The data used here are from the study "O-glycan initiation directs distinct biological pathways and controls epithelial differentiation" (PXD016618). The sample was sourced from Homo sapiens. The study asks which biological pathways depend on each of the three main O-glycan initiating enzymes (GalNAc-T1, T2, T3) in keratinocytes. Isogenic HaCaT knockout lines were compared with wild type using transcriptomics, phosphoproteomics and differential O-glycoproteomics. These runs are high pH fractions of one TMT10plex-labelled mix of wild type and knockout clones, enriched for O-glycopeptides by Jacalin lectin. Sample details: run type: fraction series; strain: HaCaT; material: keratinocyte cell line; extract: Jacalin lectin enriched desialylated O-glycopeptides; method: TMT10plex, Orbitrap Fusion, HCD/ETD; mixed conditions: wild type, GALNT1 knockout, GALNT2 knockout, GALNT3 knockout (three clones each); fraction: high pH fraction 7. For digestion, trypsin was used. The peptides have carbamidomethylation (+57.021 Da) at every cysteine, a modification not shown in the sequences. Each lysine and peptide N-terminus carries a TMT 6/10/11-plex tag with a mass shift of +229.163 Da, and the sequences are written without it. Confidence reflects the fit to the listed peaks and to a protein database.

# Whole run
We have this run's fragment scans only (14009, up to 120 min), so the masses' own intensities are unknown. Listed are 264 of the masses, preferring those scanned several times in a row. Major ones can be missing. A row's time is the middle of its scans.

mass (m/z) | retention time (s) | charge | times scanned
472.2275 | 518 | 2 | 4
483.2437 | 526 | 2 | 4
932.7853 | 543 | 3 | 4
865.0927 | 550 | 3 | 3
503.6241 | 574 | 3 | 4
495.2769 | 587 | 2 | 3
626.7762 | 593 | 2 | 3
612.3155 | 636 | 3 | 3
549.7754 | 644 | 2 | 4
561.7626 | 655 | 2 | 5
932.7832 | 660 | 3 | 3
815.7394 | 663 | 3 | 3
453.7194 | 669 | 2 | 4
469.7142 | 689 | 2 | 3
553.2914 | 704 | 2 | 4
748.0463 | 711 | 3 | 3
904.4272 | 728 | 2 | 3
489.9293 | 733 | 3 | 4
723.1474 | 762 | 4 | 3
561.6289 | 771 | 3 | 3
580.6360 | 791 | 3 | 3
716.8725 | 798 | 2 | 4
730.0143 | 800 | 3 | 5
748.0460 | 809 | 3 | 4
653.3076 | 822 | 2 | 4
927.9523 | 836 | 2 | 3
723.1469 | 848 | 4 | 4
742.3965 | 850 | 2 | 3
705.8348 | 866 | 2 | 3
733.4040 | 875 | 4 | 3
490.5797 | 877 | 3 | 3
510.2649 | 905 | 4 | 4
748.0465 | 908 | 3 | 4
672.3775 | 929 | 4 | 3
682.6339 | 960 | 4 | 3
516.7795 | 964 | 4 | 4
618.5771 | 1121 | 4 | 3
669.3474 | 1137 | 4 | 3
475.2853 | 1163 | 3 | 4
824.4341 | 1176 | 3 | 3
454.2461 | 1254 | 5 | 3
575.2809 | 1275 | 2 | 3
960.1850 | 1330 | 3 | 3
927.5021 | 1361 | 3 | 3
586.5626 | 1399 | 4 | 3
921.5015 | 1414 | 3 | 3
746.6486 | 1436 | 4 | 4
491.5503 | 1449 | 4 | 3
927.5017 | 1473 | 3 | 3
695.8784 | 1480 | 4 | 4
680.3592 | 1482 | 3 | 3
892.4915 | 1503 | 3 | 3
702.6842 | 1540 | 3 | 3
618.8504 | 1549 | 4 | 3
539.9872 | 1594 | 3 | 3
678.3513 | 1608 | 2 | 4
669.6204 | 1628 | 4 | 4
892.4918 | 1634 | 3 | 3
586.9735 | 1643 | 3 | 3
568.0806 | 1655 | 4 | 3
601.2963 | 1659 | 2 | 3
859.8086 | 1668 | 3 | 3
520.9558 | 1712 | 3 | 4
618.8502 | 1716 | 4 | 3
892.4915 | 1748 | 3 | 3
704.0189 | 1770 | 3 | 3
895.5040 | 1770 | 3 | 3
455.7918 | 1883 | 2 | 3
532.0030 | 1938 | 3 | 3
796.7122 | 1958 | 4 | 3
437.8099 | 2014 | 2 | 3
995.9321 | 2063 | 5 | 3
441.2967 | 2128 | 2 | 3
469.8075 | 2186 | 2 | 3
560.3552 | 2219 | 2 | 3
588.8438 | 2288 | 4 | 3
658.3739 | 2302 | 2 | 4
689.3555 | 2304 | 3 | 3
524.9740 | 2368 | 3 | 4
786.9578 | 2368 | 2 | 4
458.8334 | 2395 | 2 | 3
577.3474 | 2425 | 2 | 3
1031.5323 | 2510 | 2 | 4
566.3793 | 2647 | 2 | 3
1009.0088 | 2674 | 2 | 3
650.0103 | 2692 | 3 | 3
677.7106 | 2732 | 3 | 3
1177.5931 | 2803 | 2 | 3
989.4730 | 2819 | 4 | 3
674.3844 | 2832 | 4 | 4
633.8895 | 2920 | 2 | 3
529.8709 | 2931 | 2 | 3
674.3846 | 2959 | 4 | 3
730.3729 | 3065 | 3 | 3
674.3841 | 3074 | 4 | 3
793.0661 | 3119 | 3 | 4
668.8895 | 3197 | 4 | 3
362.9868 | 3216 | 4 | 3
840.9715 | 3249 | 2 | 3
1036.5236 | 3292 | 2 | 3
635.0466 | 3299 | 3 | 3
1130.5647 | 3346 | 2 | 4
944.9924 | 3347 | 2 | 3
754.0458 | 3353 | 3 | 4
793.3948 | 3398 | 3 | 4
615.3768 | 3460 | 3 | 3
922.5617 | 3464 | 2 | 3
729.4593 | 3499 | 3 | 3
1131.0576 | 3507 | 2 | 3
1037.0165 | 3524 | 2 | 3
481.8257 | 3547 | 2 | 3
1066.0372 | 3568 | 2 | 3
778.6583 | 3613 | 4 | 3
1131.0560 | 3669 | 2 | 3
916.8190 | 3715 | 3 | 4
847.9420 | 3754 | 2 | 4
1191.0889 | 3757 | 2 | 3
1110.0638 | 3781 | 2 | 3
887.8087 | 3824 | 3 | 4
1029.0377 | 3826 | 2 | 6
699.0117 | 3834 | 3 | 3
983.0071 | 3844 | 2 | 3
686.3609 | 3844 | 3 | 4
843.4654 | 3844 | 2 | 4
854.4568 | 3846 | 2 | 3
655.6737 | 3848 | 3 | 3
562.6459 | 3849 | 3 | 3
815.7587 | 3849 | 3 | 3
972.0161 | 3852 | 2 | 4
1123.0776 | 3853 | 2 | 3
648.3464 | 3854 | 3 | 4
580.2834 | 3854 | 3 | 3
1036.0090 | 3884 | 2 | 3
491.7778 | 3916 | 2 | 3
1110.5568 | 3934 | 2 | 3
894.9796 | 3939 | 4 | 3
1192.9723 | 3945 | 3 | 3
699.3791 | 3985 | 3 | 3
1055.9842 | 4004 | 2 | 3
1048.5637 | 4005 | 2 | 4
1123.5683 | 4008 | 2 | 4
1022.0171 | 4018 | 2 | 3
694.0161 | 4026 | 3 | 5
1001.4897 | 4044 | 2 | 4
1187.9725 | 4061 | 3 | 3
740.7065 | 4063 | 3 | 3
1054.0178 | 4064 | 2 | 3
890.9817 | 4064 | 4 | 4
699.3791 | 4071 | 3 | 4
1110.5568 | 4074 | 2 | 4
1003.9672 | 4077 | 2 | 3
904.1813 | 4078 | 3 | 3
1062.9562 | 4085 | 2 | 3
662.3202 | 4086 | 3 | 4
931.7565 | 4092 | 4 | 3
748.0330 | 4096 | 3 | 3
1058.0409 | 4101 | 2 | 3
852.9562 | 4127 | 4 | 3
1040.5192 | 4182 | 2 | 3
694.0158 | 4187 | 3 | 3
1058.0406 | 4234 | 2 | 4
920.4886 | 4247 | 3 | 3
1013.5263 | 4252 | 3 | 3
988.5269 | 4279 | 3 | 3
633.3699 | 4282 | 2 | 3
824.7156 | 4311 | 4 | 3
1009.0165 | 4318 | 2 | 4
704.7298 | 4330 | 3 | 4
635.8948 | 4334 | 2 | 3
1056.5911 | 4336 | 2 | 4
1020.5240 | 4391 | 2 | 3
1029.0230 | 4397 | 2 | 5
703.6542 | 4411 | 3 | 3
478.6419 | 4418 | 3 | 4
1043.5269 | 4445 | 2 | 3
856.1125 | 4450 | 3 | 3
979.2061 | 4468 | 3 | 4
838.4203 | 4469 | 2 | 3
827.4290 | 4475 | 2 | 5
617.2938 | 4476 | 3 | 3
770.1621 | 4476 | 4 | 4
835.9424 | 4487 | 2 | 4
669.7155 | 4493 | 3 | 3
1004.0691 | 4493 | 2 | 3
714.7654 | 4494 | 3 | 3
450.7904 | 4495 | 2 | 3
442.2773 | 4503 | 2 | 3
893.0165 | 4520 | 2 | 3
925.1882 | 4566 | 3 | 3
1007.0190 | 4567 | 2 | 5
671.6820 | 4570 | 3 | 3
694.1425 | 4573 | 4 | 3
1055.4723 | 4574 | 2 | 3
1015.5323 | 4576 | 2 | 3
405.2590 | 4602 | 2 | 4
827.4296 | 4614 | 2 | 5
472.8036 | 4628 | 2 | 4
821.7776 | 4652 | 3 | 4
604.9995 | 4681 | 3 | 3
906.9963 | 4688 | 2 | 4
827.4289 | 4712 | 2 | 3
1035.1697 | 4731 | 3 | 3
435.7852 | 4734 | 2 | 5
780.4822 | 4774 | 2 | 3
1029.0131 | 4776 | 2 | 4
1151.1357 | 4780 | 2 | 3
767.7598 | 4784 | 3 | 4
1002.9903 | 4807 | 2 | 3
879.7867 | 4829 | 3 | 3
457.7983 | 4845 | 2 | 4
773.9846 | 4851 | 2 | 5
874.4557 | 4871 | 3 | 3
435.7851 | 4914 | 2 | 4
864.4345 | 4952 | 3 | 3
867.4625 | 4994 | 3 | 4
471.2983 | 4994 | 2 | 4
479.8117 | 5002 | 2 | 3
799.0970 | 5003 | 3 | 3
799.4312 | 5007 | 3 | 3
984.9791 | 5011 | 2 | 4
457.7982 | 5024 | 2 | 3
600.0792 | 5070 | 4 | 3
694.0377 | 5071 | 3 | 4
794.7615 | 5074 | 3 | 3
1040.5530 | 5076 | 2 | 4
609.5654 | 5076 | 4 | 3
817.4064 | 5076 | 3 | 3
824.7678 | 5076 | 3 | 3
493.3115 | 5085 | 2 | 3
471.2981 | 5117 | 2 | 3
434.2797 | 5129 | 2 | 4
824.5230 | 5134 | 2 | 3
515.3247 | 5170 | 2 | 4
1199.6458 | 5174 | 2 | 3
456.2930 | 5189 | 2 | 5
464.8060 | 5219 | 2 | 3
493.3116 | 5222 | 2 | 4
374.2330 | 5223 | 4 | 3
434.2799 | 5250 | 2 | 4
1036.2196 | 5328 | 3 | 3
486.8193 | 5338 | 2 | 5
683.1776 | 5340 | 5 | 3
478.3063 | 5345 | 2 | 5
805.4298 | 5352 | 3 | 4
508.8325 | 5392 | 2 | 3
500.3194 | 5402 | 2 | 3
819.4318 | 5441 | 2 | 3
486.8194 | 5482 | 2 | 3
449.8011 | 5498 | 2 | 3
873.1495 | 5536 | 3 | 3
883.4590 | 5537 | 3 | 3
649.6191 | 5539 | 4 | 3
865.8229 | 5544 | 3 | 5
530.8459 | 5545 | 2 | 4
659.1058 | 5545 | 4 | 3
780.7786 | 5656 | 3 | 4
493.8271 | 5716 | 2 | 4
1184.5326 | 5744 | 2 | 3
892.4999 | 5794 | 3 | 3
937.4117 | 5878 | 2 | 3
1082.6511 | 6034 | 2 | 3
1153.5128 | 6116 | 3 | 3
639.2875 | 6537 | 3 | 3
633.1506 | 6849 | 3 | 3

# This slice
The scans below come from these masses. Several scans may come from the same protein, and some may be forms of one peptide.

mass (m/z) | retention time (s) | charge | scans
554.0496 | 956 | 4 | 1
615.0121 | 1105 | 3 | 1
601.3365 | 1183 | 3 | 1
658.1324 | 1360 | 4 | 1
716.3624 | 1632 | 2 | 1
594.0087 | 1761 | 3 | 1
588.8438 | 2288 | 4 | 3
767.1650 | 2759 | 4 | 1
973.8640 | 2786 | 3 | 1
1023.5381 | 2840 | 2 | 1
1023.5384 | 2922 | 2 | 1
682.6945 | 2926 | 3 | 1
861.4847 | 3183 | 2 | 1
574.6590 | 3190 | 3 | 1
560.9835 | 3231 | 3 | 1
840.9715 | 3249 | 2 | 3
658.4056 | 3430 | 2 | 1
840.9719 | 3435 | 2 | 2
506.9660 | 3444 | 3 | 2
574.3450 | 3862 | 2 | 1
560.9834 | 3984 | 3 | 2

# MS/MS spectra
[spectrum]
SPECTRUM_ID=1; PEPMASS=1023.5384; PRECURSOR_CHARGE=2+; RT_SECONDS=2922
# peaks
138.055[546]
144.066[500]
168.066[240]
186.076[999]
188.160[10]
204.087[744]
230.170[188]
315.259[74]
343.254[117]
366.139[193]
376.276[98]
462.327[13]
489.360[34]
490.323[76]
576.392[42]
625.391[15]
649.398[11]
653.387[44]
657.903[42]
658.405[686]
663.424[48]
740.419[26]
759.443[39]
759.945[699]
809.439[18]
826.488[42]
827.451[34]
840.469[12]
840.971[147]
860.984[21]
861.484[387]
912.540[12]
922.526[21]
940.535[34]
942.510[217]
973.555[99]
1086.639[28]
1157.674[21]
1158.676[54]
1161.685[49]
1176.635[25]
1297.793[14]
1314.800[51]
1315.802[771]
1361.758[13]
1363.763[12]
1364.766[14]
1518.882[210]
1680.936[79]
Peptide: IFYSSIK with O-linked sugar of composition HexNAc2Hex2 (+730.264 Da); the site is not settled
Confidence in the match: high
Source protein: Polypeptide N-acetylgalactosaminyltransferase 5 (GALNT5, Q7Z7M9)
Fragment ions: 376.28 (y1) | 489.36 (y2) | 576.39 (y3) | 663.42 (y4) | 826.49 (y5) | 973.56 (y6) | 343.25 (b1) | 490.32 (b2) | 653.39 (b3) | 740.42 (b4) | 827.45 (b5) | 940.54 (b6) | 809.44 (b5-H2O) | 922.53 (b6-H2O) | 315.26 (a1) | 462.33 (a2) | 625.39 (a3) | 912.54 (a6) | 138.06 (ox HexNAc fragment) | 144.07 (ox HexNAc fragment) | 168.07 (ox HexNAc-2H2O) | 186.08 (ox HexNAc-H2O) | 204.09 (ox HexNAc) | 366.14 (ox HexHexNAc) | 658.41 (Y0++) | 759.95 (Y1++) | 1315.80 (Y0) | 1518.88 (Y1) | 230.17 (whole tag)

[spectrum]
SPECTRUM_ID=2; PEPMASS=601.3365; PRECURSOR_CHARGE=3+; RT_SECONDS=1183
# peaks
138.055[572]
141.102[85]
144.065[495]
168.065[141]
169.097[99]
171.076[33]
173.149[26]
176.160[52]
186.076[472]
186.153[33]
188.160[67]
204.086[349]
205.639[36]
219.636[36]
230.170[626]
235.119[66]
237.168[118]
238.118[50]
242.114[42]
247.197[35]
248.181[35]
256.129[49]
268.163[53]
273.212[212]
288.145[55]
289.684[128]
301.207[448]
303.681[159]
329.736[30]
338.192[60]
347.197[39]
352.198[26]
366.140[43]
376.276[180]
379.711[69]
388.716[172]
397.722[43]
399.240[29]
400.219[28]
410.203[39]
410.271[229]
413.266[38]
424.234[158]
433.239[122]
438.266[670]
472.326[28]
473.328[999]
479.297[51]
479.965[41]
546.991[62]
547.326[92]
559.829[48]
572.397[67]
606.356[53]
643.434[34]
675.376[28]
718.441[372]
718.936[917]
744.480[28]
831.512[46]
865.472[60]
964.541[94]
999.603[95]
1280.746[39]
Peptide: AHPASTAVPK with O-linked sugar of composition HexNAc1Hex1 (+365.132 Da) (unlocalised)
Confidence in the match: high
Source protein: Polypeptide N-acetylgalactosaminyltransferase 5 (GALNT5, Q7Z7M9)
Fragment ions: 376.28 (y1) | 473.33 (y2) | 237.17 (y2++) | 572.40 (y3) | 643.43 (y4) | 744.48 (y5) | 831.51 (y6) | 999.60 (y8) | 301.21 (b1) | 438.27 (b2) | 219.64 (b2++) | 268.16 (b3++) | 606.36 (b4) | 303.68 (b4++) | 347.20 (b5++) | 397.72 (b6++) | 865.47 (b7) | 433.24 (b7++) | 964.54 (b8) | 559.83 (y9-H2O++) | 675.38 (b5-H2O) | 338.19 (b5-H2O++) | 388.72 (b6-H2O++) | 424.23 (b7-H2O++) | 273.21 (a1) | 410.27 (a2) | 138.06 (ox HexNAc fragment) | 144.07 (ox HexNAc fragment) | 168.07 (ox HexNAc-2H2O) | 186.08 (ox HexNAc-H2O) | 204.09 (ox HexNAc) | 366.14 (ox HexHexNAc) | 718.94 (Y0++) | 141.10 (int PA-CO) | 169.10 (int PA) | 235.12 (int HP) | 238.12 (int PAS-H2O) | 256.13 (int PAS) | 230.17 (whole tag)

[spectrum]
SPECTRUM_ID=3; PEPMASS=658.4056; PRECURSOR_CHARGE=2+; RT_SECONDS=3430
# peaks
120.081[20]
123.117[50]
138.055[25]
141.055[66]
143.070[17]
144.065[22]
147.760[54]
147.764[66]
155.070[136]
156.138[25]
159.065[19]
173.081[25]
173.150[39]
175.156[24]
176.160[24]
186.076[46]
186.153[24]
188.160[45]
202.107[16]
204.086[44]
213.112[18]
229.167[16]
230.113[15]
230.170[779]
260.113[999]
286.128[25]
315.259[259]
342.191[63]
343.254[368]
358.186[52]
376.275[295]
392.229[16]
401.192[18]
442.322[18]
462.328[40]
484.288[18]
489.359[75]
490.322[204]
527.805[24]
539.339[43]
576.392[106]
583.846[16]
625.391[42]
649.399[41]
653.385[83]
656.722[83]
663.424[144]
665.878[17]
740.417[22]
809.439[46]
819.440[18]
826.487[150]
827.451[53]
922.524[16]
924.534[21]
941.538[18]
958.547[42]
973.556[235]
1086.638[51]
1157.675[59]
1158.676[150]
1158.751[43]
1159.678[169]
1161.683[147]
Peptide: IFYSSIK
Confidence in the match: very high
Source protein: Polypeptide N-acetylgalactosaminyltransferase 5 (GALNT5, Q7Z7M9)
Fragment ions: 376.28 (y1) | 489.36 (y2) | 576.39 (y3) | 663.42 (y4) | 826.49 (y5) | 973.56 (y6) | 343.25 (b1) | 490.32 (b2) | 653.39 (b3) | 740.42 (b4) | 827.45 (b5) | 809.44 (b5-H2O) | 922.52 (b6-H2O) | 315.26 (a1) | 462.33 (a2) | 625.39 (a3) | 649.40 (precursor-H2O++) | 120.08 (imm(F)) | 230.17 (whole tag)

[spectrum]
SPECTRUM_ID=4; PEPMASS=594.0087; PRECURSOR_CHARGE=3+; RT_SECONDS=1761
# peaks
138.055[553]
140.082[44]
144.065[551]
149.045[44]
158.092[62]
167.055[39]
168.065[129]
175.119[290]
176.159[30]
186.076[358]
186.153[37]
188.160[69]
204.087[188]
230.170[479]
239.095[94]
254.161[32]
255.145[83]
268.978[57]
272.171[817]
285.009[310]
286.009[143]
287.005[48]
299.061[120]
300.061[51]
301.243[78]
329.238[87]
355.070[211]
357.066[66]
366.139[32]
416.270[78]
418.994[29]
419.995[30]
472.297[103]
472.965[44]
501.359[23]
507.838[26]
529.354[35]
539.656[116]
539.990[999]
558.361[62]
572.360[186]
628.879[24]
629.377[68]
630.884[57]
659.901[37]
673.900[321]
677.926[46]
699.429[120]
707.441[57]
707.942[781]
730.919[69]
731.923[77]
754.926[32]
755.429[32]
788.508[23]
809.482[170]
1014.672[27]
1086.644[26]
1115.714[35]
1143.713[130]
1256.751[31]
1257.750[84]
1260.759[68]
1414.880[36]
Peptide: VS[+365.1322]LKQEPR
Confidence in the match: high
Source protein: Polypeptide N-acetylgalactosaminyltransferase 5 (GALNT5, Q7Z7M9)
Fragment ions: 175.12 (y1) | 272.17 (y2) | 1086.64 (y7) | 329.24 (b1) | 416.27 (b2) | 529.35 (b3) | 1014.67 (b5) | 507.84 (b5++) | 1143.71 (b6) | 572.36 (b6++) | 158.09 (y1-NH3) | 254.16 (y2-H2O) | 255.15 (y2-NH3) | 301.24 (a1) | 501.36 (a3) | 1115.71 (a6) | 138.06 (ox HexNAc fragment) | 144.07 (ox HexNAc fragment) | 168.07 (ox HexNAc-2H2O) | 186.08 (ox HexNAc-H2O) | 204.09 (ox HexNAc) | 366.14 (ox HexHexNAc) | 472.30 (Y0+++) | 539.99 (Y1+++) | 707.94 (Y0++) | 809.48 (Y1++) | 1414.88 (Y0) | 230.17 (whole tag)

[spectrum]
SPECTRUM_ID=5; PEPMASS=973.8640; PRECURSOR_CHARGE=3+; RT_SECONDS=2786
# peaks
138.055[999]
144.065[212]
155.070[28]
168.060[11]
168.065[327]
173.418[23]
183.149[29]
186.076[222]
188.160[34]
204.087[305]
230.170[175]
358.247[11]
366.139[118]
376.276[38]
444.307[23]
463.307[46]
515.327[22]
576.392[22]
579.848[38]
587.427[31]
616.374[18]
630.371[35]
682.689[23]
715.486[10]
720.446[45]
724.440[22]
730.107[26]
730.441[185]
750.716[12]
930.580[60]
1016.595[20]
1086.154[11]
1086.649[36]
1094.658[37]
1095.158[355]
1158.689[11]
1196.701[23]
Peptide: KQSIN[+730.2644]ETPLGSLSK
Confidence in the match: high
Source protein: Polypeptide N-acetylgalactosaminyltransferase 5 (GALNT5, Q7Z7M9)
Fragment ions: 376.28 (y1) | 463.31 (y2) | 576.39 (y3) | 720.45 (y5) | 930.58 (y7) | 587.43 (b1) | 715.49 (b2) | 358.25 (b2++) | 515.33 (b5++) | 1158.69 (b6) | 579.85 (b6++) | 630.37 (b7++) | 138.06 (ox HexNAc fragment) | 144.07 (ox HexNAc fragment) | 168.07 (ox HexNAc-2H2O) | 186.08 (ox HexNAc-H2O) | 204.09 (ox HexNAc) | 366.14 (ox HexHexNAc) | 730.44 (Y0+++) | 1095.16 (Y0++) | 1196.70 (Y1++) | 230.17 (whole tag)

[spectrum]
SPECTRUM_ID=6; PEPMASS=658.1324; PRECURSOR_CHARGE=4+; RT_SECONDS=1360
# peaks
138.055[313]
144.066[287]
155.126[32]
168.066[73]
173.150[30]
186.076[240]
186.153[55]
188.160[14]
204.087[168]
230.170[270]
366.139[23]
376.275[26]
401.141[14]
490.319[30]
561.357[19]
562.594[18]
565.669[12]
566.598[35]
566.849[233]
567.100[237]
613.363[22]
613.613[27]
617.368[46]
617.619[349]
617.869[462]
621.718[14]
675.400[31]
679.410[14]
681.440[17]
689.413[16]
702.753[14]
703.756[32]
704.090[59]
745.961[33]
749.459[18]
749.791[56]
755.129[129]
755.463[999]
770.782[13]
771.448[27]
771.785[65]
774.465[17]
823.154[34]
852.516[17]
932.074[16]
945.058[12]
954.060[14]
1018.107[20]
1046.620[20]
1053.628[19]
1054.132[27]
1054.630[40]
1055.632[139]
Peptide: TKTQSKEVNANK, carrying O-linked sugar of composition HexNAc1Hex1 (+365.132 Da) at an undetermined site
Confidence in the match: high
Source protein: Polypeptide N-acetylgalactosaminyltransferase 5 (GALNT5, Q7Z7M9)
Fragment ions: 376.28 (y1) | 490.32 (y2) | 561.36 (y3) | 675.40 (y4) | 774.47 (y5) | 681.44 (b6++) | 745.96 (b7++) | 852.52 (b9++) | 945.06 (b11++) | 138.06 (ox HexNAc fragment) | 144.07 (ox HexNAc fragment) | 168.07 (ox HexNAc-2H2O) | 186.08 (ox HexNAc-H2O) | 204.09 (ox HexNAc) | 366.14 (ox HexHexNAc) | 566.85 (Y0++++) | 617.62 (Y1++++) | 755.46 (Y0+++) | 823.15 (Y1+++) | 230.17 (whole tag) | 567.10 (Y0++++ 13C) | 617.87 (Y1++++ 13C)

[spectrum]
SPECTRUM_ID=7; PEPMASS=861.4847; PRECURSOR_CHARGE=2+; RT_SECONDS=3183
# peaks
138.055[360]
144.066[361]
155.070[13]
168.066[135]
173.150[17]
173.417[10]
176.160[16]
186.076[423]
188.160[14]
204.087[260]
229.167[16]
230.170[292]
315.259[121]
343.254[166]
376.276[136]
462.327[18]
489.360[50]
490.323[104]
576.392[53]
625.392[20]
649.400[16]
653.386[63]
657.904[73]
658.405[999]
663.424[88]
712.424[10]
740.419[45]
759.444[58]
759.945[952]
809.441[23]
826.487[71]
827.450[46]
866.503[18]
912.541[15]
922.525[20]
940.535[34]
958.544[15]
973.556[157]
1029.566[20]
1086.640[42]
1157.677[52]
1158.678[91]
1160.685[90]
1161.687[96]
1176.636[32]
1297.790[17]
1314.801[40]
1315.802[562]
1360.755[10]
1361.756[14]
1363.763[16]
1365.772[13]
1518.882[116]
Peptide: IFYSSIK with O-linked sugar of composition HexNAc2 (+406.159 Da) (unlocalised)
Confidence in the match: high
Source protein: Polypeptide N-acetylgalactosaminyltransferase 5 (GALNT5, Q7Z7M9)
Fragment ions: 376.28 (y1) | 489.36 (y2) | 576.39 (y3) | 663.42 (y4) | 826.49 (y5) | 973.56 (y6) | 343.25 (b1) | 490.32 (b2) | 653.39 (b3) | 740.42 (b4) | 827.45 (b5) | 940.54 (b6) | 809.44 (b5-H2O) | 922.53 (b6-H2O) | 315.26 (a1) | 462.33 (a2) | 625.39 (a3) | 712.42 (a4) | 912.54 (a6) | 138.06 (ox HexNAc fragment) | 144.07 (ox HexNAc fragment) | 168.07 (ox HexNAc-2H2O) | 186.08 (ox HexNAc-H2O) | 204.09 (ox HexNAc) | 658.41 (Y0++) | 759.95 (Y1++) | 1315.80 (Y0) | 1518.88 (Y1) | 230.17 (whole tag)

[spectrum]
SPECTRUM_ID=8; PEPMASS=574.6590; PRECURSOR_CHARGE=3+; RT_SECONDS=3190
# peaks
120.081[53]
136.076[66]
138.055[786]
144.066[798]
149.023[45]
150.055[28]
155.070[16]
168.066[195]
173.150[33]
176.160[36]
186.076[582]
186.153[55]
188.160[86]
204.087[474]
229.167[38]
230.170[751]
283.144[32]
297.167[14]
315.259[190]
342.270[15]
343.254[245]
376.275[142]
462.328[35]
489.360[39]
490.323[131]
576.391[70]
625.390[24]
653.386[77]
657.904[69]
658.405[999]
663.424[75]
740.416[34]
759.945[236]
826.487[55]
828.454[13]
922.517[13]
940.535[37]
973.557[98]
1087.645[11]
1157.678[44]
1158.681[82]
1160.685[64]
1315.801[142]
Peptide: IFYSSIK with O-linked sugar of composition HexNAc2 (+406.159 Da); the site is not settled
Confidence in the match: high
Source protein: Polypeptide N-acetylgalactosaminyltransferase 5 (GALNT5, Q7Z7M9)
Fragment ions: 376.28 (y1) | 489.36 (y2) | 576.39 (y3) | 663.42 (y4) | 826.49 (y5) | 973.56 (y6) | 343.25 (b1) | 490.32 (b2) | 653.39 (b3) | 740.42 (b4) | 940.54 (b6) | 922.52 (b6-H2O) | 315.26 (a1) | 462.33 (a2) | 625.39 (a3) | 138.06 (ox HexNAc fragment) | 144.07 (ox HexNAc fragment) | 168.07 (ox HexNAc-2H2O) | 186.08 (ox HexNAc-H2O) | 204.09 (ox HexNAc) | 658.41 (Y0++) | 759.95 (Y1++) | 1315.80 (Y0) | 120.08 (imm(F)) | 136.08 (imm(Y)) | 230.17 (whole tag)

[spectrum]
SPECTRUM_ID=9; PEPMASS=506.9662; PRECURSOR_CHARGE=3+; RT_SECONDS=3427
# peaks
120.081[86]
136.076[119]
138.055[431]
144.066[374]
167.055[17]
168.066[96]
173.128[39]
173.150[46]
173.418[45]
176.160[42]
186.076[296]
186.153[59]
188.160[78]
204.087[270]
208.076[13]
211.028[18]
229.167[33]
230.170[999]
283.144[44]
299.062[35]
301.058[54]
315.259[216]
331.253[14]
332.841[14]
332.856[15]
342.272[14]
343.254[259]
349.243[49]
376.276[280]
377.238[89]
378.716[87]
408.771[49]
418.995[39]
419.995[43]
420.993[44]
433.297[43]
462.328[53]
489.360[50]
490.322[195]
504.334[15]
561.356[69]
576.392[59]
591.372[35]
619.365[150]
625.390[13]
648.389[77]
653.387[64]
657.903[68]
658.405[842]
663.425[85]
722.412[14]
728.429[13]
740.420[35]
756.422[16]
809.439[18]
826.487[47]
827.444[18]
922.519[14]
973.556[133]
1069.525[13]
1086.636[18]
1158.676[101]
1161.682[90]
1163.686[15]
Peptide: IFYSSIK and O-linked sugar of composition HexNAc1 (+203.079 Da), position not fixed by the fragments
Confidence in the match: high
Source protein: Polypeptide N-acetylgalactosaminyltransferase 5 (GALNT5, Q7Z7M9)
Fragment ions: 376.28 (y1) | 489.36 (y2) | 576.39 (y3) | 663.43 (y4) | 826.49 (y5) | 973.56 (y6) | 343.25 (b1) | 490.32 (b2) | 653.39 (b3) | 740.42 (b4) | 827.44 (b5) | 722.41 (b4-H2O) | 809.44 (b5-H2O) | 922.52 (b6-H2O) | 315.26 (a1) | 462.33 (a2) | 625.39 (a3) | 138.06 (ox HexNAc fragment) | 144.07 (ox HexNAc fragment) | 168.07 (ox HexNAc-2H2O) | 186.08 (ox HexNAc-H2O) | 204.09 (ox HexNAc) | 658.41 (Y0++) | 120.08 (imm(F)) | 136.08 (imm(Y)) | 230.17 (whole tag)

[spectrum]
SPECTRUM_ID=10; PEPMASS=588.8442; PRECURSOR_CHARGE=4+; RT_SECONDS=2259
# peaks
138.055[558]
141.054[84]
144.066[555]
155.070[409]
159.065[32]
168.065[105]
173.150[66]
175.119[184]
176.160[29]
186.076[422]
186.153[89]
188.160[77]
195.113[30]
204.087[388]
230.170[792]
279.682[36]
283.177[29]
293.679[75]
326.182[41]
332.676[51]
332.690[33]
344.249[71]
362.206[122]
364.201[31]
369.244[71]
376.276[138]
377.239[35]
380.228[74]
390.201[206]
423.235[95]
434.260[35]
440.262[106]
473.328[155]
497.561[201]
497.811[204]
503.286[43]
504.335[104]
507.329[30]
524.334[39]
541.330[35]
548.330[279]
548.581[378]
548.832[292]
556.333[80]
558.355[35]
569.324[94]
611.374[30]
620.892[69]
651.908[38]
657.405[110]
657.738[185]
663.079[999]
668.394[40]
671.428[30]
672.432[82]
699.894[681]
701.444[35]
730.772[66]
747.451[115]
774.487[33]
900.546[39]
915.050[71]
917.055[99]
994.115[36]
Peptide: unidentified

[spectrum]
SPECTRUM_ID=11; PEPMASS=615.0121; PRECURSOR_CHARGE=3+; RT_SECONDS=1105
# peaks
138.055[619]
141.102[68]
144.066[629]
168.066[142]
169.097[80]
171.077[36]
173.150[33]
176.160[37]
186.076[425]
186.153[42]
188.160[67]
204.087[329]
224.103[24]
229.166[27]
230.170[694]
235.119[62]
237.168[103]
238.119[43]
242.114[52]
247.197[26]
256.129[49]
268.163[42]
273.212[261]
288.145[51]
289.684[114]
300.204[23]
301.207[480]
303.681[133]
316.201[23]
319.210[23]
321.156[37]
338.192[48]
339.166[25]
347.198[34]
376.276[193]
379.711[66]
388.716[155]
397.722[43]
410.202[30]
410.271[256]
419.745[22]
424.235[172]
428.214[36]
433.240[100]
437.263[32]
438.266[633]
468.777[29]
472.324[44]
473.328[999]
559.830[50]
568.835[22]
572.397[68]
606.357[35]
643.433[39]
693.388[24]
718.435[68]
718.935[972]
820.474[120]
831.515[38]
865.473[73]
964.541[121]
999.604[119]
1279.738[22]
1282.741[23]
Peptide: AHPASTAVPK, carrying O-linked sugar of composition HexNAc2 (+406.159 Da) at an undetermined site
Confidence in the match: high
Source protein: Polypeptide N-acetylgalactosaminyltransferase 5 (GALNT5, Q7Z7M9)
Fragment ions: 376.28 (y1) | 473.33 (y2) | 237.17 (y2++) | 572.40 (y3) | 643.43 (y4) | 831.52 (y6) | 999.60 (y8) | 568.84 (y9++) | 301.21 (b1) | 438.27 (b2) | 268.16 (b3++) | 606.36 (b4) | 303.68 (b4++) | 693.39 (b5) | 347.20 (b5++) | 397.72 (b6++) | 865.47 (b7) | 433.24 (b7++) | 964.54 (b8) | 559.83 (y9-H2O++) | 338.19 (b5-H2O++) | 388.72 (b6-H2O++) | 424.24 (b7-H2O++) | 273.21 (a1) | 410.27 (a2) | 138.06 (ox HexNAc fragment) | 144.07 (ox HexNAc fragment) | 168.07 (ox HexNAc-2H2O) | 186.08 (ox HexNAc-H2O) | 204.09 (ox HexNAc) | 718.94 (Y0++) | 820.47 (Y1++) | 141.10 (int PA-CO) | 169.10 (int PA) | 235.12 (int HP) | 238.12 (int PAS-H2O) | 256.13 (int PAS) | 428.21 (int PASTA) | 230.17 (whole tag)

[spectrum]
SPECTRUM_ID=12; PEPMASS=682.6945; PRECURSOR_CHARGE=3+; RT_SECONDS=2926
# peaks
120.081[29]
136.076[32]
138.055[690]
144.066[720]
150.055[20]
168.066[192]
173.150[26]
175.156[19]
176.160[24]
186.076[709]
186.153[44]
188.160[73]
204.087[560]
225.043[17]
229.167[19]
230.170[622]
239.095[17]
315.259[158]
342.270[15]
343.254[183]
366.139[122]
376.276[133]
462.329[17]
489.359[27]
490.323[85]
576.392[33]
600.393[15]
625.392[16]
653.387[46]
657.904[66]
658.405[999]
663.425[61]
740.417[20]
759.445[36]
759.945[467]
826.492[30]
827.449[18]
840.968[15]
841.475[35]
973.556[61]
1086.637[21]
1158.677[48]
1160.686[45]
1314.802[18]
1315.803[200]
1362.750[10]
Peptide: IFYSSIK with O-linked sugar of composition HexNAc2Hex2 (+730.264 Da) (unlocalised)
Confidence in the match: high
Source protein: Polypeptide N-acetylgalactosaminyltransferase 5 (GALNT5, Q7Z7M9)
Fragment ions: 376.28 (y1) | 489.36 (y2) | 576.39 (y3) | 663.43 (y4) | 826.49 (y5) | 973.56 (y6) | 343.25 (b1) | 490.32 (b2) | 653.39 (b3) | 740.42 (b4) | 827.45 (b5) | 315.26 (a1) | 462.33 (a2) | 625.39 (a3) | 138.06 (ox HexNAc fragment) | 144.07 (ox HexNAc fragment) | 168.07 (ox HexNAc-2H2O) | 186.08 (ox HexNAc-H2O) | 204.09 (ox HexNAc) | 366.14 (ox HexHexNAc) | 658.41 (Y0++) | 759.95 (Y1++) | 1315.80 (Y0) | 120.08 (imm(F)) | 136.08 (imm(Y)) | 230.17 (whole tag)

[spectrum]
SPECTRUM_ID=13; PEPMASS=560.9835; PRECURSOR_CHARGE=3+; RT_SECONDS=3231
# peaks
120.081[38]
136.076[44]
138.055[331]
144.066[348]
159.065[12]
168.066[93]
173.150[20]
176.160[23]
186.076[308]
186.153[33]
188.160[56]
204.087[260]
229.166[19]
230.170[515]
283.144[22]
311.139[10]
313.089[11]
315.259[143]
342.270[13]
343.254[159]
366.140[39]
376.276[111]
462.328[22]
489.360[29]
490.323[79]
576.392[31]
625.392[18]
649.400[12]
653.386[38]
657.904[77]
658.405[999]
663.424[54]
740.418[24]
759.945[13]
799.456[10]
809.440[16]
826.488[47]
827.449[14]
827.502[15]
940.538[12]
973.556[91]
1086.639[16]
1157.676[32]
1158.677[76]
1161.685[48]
Peptide: IFYSSIK with O-linked sugar of composition HexNAc1Hex1 (+365.132 Da) (unlocalised)
Confidence in the match: high
Source protein: Polypeptide N-acetylgalactosaminyltransferase 5 (GALNT5, Q7Z7M9)
Fragment ions: 376.28 (y1) | 489.36 (y2) | 576.39 (y3) | 663.42 (y4) | 826.49 (y5) | 973.56 (y6) | 343.25 (b1) | 490.32 (b2) | 653.39 (b3) | 740.42 (b4) | 827.45 (b5) | 940.54 (b6) | 809.44 (b5-H2O) | 315.26 (a1) | 462.33 (a2) | 625.39 (a3) | 799.46 (a5) | 138.06 (ox HexNAc fragment) | 144.07 (ox HexNAc fragment) | 168.07 (ox HexNAc-2H2O) | 186.08 (ox HexNAc-H2O) | 204.09 (ox HexNAc) | 366.14 (ox HexHexNAc) | 658.41 (Y0++) | 759.95 (Y1++) | 283.14 (int FY-CO) | 311.14 (int FY) | 120.08 (imm(F)) | 136.08 (imm(Y)) | 230.17 (whole tag)

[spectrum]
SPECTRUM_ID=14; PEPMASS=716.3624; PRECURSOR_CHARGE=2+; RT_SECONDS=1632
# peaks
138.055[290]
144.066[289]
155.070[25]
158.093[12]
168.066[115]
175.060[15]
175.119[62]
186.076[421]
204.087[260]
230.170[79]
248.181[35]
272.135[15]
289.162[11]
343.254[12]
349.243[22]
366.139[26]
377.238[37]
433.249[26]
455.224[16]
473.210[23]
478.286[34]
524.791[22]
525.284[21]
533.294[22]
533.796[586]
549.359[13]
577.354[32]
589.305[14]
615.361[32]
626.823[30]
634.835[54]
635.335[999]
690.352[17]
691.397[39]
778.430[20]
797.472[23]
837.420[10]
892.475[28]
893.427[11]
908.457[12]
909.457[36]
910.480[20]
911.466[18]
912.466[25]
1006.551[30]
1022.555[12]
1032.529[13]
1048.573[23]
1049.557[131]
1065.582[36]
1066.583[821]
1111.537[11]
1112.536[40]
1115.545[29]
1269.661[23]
Peptide: FTVNSNR and O-linked sugar of composition HexNAc1Hex1 (+365.132 Da), position not fixed by the fragments
Confidence in the match: high
Source protein: Polypeptide N-acetylgalactosaminyltransferase 5 (GALNT5, Q7Z7M9)
Fragment ions: 175.12 (y1) | 289.16 (y2) | 589.31 (y5) | 690.35 (y6) | 377.24 (b1) | 478.29 (b2) | 577.35 (b3) | 691.40 (b4) | 778.43 (b5) | 892.48 (b6) | 158.09 (y1-NH3) | 272.14 (y2-NH3) | 473.21 (y4-NH3) | 349.24 (a1) | 549.36 (a3) | 138.06 (ox HexNAc fragment) | 144.07 (ox HexNAc fragment) | 168.07 (ox HexNAc-2H2O) | 186.08 (ox HexNAc-H2O) | 204.09 (ox HexNAc) | 366.14 (ox HexHexNAc) | 533.80 (Y0++) | 635.34 (Y1++) | 1066.58 (Y0) | 1269.66 (Y1) | 230.17 (whole tag)

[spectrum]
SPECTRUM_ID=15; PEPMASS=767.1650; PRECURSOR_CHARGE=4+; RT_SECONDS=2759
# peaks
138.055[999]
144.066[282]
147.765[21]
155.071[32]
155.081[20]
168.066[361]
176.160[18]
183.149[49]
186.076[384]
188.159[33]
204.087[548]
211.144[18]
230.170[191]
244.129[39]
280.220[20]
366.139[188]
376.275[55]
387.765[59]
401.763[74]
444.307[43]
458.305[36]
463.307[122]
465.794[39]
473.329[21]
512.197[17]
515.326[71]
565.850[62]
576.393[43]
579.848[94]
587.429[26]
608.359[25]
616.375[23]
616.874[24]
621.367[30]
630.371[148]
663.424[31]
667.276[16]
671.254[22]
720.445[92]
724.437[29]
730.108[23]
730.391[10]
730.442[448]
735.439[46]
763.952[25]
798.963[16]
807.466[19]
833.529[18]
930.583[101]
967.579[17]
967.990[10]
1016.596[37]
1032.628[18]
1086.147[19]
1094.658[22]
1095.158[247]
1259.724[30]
Peptide: not identified

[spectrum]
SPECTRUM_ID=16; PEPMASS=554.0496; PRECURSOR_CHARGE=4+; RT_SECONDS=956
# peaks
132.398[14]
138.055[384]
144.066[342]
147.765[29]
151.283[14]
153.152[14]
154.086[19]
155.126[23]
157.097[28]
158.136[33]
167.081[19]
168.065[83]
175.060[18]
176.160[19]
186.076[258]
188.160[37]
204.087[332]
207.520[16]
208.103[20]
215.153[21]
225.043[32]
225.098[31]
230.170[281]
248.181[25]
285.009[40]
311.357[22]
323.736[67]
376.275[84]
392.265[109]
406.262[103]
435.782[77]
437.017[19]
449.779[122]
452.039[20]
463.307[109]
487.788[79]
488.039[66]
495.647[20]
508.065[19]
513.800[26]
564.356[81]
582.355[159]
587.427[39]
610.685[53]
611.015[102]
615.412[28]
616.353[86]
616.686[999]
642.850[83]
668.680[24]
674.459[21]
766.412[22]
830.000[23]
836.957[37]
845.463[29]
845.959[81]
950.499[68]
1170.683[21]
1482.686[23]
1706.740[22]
Peptide: KSHSPSSDTSK + O-linked sugar of composition HexNAc1Hex1 (+365.132 Da) (site open)
Confidence in the match: high
Source protein: Polypeptide N-acetylgalactosaminyltransferase 5 (GALNT5, Q7Z7M9)
Fragment ions: 376.28 (y1) | 463.31 (y2) | 564.36 (y3) | 766.41 (y5) | 950.50 (y7) | 587.43 (b1) | 674.46 (b2) | 406.26 (b3++) | 449.78 (b4++) | 642.85 (b8++) | 138.06 (ox HexNAc fragment) | 144.07 (ox HexNAc fragment) | 168.07 (ox HexNAc-2H2O) | 186.08 (ox HexNAc-H2O) | 204.09 (ox HexNAc) | 616.69 (Y0+++) | 225.10 (int SH) | 230.17 (whole tag)

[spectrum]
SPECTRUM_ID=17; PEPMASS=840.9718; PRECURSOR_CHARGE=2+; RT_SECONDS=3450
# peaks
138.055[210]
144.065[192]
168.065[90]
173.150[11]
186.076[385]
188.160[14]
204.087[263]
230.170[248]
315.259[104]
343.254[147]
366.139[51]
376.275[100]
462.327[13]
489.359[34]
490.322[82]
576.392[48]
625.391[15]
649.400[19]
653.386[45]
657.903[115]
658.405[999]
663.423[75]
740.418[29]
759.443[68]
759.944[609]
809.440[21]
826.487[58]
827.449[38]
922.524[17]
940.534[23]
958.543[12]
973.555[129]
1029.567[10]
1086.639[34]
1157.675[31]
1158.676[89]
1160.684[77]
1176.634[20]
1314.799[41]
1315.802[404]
Peptide: IFYSSIK with O-linked sugar of composition HexNAc1Hex1 (+365.132 Da) (unlocalised)
Confidence in the match: high
Source protein: Polypeptide N-acetylgalactosaminyltransferase 5 (GALNT5, Q7Z7M9)
Fragment ions: 376.28 (y1) | 489.36 (y2) | 576.39 (y3) | 663.42 (y4) | 826.49 (y5) | 973.56 (y6) | 343.25 (b1) | 490.32 (b2) | 653.39 (b3) | 740.42 (b4) | 827.45 (b5) | 940.53 (b6) | 809.44 (b5-H2O) | 922.52 (b6-H2O) | 315.26 (a1) | 462.33 (a2) | 625.39 (a3) | 138.06 (ox HexNAc fragment) | 144.07 (ox HexNAc fragment) | 168.07 (ox HexNAc-2H2O) | 186.08 (ox HexNAc-H2O) | 204.09 (ox HexNAc) | 366.14 (ox HexHexNAc) | 658.41 (Y0++) | 759.94 (Y1++) | 1315.80 (Y0) | 230.17 (whole tag)

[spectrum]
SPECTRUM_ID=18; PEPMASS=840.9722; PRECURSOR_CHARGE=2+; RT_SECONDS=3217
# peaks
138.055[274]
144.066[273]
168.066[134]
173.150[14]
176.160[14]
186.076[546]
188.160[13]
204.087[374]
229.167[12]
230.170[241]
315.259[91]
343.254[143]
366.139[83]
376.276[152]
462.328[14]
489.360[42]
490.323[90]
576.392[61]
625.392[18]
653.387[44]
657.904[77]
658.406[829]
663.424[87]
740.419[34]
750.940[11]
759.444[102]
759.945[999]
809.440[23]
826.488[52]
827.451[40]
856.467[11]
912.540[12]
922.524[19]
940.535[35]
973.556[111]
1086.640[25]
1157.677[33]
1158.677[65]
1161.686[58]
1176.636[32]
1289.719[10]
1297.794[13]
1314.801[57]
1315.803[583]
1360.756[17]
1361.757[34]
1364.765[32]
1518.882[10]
Peptide: IFYSSIK, carrying O-linked sugar of composition HexNAc1Hex1 (+365.132 Da) at an undetermined site
Confidence in the match: high
Source protein: Polypeptide N-acetylgalactosaminyltransferase 5 (GALNT5, Q7Z7M9)
Fragment ions: 376.28 (y1) | 489.36 (y2) | 576.39 (y3) | 663.42 (y4) | 826.49 (y5) | 973.56 (y6) | 343.25 (b1) | 490.32 (b2) | 653.39 (b3) | 740.42 (b4) | 827.45 (b5) | 940.54 (b6) | 809.44 (b5-H2O) | 922.52 (b6-H2O) | 315.26 (a1) | 462.33 (a2) | 625.39 (a3) | 912.54 (a6) | 138.06 (ox HexNAc fragment) | 144.07 (ox HexNAc fragment) | 168.07 (ox HexNAc-2H2O) | 186.08 (ox HexNAc-H2O) | 204.09 (ox HexNAc) | 366.14 (ox HexHexNAc) | 658.41 (Y0++) | 759.95 (Y1++) | 1315.80 (Y0) | 1518.88 (Y1) | 230.17 (whole tag)

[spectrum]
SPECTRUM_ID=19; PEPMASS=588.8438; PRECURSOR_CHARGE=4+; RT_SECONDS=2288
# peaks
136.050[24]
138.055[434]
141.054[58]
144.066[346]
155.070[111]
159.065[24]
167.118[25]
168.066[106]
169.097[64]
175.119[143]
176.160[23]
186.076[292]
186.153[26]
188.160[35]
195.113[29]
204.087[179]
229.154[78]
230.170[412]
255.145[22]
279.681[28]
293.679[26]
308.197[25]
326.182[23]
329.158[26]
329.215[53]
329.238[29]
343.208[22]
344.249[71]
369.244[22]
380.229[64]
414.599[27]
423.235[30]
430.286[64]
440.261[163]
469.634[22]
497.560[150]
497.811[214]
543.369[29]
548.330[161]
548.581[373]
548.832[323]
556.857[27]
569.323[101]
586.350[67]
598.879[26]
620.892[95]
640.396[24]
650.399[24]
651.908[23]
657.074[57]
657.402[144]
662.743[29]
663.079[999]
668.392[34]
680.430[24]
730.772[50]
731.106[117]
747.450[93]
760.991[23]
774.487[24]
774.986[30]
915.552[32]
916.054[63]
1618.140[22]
Peptide: RAEVPT[+365.1322]KPPLPPAR
Confidence in the match: high
Source protein: Endoplasmic reticulum mannosyl-oligosaccharide 1,2-alpha-mannosidase (MAN1B1, Q9UKM7)
Fragment ions: 175.12 (y1) | 343.21 (y3) | 440.26 (y4) | 650.40 (y6) | 747.45 (y7) | 651.91 (y10++) | 229.15 (b2++) | 586.35 (b3) | 293.68 (b3++) | 620.89 (b7++) | 774.49 (b10++) | 326.18 (y3-NH3) | 423.24 (y4-NH3) | 569.32 (b3-NH3) | 668.39 (b4-NH3) | 138.06 (ox HexNAc fragment) | 144.07 (ox HexNAc fragment) | 168.07 (ox HexNAc-2H2O) | 186.08 (ox HexNAc-H2O) | 204.09 (ox HexNAc) | 497.56 (Y0++++) | 548.33 (Y1++++) | 663.08 (Y0+++) | 730.77 (Y1+++) | 167.12 (int PP-CO) | 169.10 (int PA) | 195.11 (int PP) | 308.20 (int PPL) | 230.17 (whole tag) | 497.81 (Y0++++ 13C) | 548.58 (Y1++++ 13C) | 548.83 (Y1++++ 13C2) | 731.11 (Y1+++ 13C) | 774.99 (b10++ 13C)

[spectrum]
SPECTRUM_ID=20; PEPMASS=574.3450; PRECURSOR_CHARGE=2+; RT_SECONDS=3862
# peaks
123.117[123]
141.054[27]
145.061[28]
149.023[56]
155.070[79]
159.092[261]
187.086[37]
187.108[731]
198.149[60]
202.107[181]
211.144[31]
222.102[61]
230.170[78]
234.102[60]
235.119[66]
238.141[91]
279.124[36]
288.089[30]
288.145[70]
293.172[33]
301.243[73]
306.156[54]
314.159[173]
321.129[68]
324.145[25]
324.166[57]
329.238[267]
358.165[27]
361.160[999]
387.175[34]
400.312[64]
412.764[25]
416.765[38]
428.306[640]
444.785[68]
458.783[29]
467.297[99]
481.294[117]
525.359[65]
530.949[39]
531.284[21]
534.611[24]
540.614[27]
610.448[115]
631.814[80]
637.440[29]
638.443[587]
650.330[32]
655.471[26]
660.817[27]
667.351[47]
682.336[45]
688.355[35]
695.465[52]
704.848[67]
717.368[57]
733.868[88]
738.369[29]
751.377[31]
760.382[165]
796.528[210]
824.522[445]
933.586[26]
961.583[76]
Peptide: VVPLWHPA
Confidence in the match: very high
Source protein: Polypeptide N-acetylgalactosaminyltransferase 5 (GALNT5, Q7Z7M9)
Fragment ions: 187.11 (y2) | 324.17 (y3) | 329.24 (b1) | 428.31 (b2) | 525.36 (b3) | 638.44 (b4) | 824.52 (b5) | 961.58 (b6) | 481.29 (b6++) | 306.16 (y3-H2O) | 301.24 (a1) | 400.31 (a2) | 610.45 (a4) | 796.53 (a5) | 933.59 (a6) | 211.14 (int PL) | 235.12 (int HP) | 324.15 (int WH) | 159.09 (imm(W)) | 230.17 (whole tag)

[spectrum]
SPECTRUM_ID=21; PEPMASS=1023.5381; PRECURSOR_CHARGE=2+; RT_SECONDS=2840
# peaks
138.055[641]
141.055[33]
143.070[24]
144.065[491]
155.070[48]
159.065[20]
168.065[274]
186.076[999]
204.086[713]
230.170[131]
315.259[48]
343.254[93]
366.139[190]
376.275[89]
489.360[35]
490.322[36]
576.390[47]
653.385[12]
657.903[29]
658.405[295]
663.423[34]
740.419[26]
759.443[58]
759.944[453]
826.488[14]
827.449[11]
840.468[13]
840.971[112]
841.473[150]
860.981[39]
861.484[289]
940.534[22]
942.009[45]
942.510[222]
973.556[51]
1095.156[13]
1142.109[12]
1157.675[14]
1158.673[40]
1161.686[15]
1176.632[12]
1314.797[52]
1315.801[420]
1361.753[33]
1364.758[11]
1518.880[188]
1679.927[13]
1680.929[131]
Peptide: IFYSSIK with O-linked sugar of composition HexNAc2Hex2 (+730.264 Da) (unlocalised)
Confidence in the match: high
Source protein: Polypeptide N-acetylgalactosaminyltransferase 5 (GALNT5, Q7Z7M9)
Fragment ions: 376.28 (y1) | 489.36 (y2) | 576.39 (y3) | 663.42 (y4) | 826.49 (y5) | 973.56 (y6) | 343.25 (b1) | 490.32 (b2) | 653.39 (b3) | 740.42 (b4) | 827.45 (b5) | 940.53 (b6) | 315.26 (a1) | 138.06 (ox HexNAc fragment) | 144.07 (ox HexNAc fragment) | 168.07 (ox HexNAc-2H2O) | 186.08 (ox HexNAc-H2O) | 204.09 (ox HexNAc) | 366.14 (ox HexHexNAc) | 658.41 (Y0++) | 759.94 (Y1++) | 1315.80 (Y0) | 1518.88 (Y1) | 230.17 (whole tag)

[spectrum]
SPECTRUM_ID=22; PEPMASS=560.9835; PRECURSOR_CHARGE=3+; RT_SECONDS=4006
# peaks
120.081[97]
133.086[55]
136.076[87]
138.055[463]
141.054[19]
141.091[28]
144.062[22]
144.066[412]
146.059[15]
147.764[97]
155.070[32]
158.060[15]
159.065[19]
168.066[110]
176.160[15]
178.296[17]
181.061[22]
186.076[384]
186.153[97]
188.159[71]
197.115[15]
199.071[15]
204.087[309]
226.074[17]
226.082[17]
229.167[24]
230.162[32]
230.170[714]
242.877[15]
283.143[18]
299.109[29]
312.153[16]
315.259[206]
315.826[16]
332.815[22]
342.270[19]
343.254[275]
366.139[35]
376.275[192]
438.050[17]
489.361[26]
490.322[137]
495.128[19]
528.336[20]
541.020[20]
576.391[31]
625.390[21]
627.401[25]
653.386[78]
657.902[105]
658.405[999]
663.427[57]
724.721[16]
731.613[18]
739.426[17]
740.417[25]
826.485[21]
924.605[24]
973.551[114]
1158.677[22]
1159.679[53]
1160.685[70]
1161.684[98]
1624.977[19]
Peptide: IFYSSIK with O-linked sugar of composition HexNAc1Hex1 (+365.132 Da) (unlocalised)
Confidence in the match: high
Source protein: Polypeptide N-acetylgalactosaminyltransferase 5 (GALNT5, Q7Z7M9)
Fragment ions: 376.28 (y1) | 489.36 (y2) | 576.39 (y3) | 663.43 (y4) | 826.49 (y5) | 973.55 (y6) | 343.25 (b1) | 490.32 (b2) | 653.39 (b3) | 740.42 (b4) | 315.26 (a1) | 625.39 (a3) | 138.06 (ox HexNAc fragment) | 144.07 (ox HexNAc fragment) | 168.07 (ox HexNAc-2H2O) | 186.08 (ox HexNAc-H2O) | 204.09 (ox HexNAc) | 366.14 (ox HexHexNAc) | 658.41 (Y0++) | 120.08 (imm(F)) | 136.08 (imm(Y)) | 230.17 (whole tag)

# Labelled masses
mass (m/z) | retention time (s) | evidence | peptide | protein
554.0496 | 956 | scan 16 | KSHSPSSDTSK, carrying O-linked sugar of composition HexNAc1Hex1 (+365.132 Da) at an undetermined site | GALNT5
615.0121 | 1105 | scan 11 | AHPASTAVPK plus O-linked sugar of composition HexNAc2 (+406.159 Da), site not determined | GALNT5
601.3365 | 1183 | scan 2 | AHPASTAVPK with O-linked sugar of composition HexNAc1Hex1 (+365.132 Da); the site is not settled | GALNT5
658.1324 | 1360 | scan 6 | TKTQSKEVNANK plus O-linked sugar of composition HexNAc1Hex1 (+365.132 Da), site not determined | GALNT5
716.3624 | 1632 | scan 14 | FTVNSNR, carrying O-linked sugar of composition HexNAc1Hex1 (+365.132 Da) at an undetermined site | GALNT5
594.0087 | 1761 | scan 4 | VS[+365.1322]LKQEPR | GALNT5
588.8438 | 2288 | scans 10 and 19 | RAEVPT[+365.1322]KPPLPPAR | MAN1B1
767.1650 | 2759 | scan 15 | unassigned | -
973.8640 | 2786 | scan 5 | KQSIN[+730.2644]ETPLGSLSK | GALNT5
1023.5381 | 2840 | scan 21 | IFYSSIK, carrying O-linked sugar of composition HexNAc2Hex2 (+730.264 Da) at an undetermined site | GALNT5
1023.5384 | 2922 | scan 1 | IFYSSIK and O-linked sugar of composition HexNAc2Hex2 (+730.264 Da), position not fixed by the fragments | GALNT5
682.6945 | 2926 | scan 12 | IFYSSIK with O-linked sugar of composition HexNAc2Hex2 (+730.264 Da); the site is not settled | GALNT5
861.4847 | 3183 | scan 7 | IFYSSIK with O-linked sugar of composition HexNAc2 (+406.159 Da); the site is not settled | GALNT5
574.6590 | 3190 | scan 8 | IFYSSIK, carrying O-linked sugar of composition HexNAc2 (+406.159 Da) at an undetermined site | GALNT5
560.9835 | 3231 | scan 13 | IFYSSIK, carrying O-linked sugar of composition HexNAc1Hex1 (+365.132 Da) at an undetermined site | GALNT5
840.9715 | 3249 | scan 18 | IFYSSIK, carrying O-linked sugar of composition HexNAc1Hex1 (+365.132 Da) at an undetermined site | GALNT5
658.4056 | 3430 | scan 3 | IFYSSIK | GALNT5
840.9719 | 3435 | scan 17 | IFYSSIK with O-linked sugar of composition HexNAc1Hex1 (+365.132 Da); the site is not settled | GALNT5
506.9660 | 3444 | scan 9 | IFYSSIK, carrying O-linked sugar of composition HexNAc1 (+203.079 Da) at an undetermined site | GALNT5
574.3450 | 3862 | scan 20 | VVPLWHPA | GALNT5
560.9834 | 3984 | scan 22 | IFYSSIK + O-linked sugar of composition HexNAc1Hex1 (+365.132 Da) (site open) | GALNT5

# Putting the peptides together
- Scans 1, 2, 3, 4, 5, 6, 7, 8, 9, 11, 12, 13, 14, 16, 17, 18, 20, 21 and 22: 8 peptides of Polypeptide N-acetylgalactosaminyltransferase 5 (GALNT5, Q7Z7M9). These scans cover residues 66-72, 123-130, 191-209, 239-248, 258-269, 281-287 and 290-303 of its 940 residues.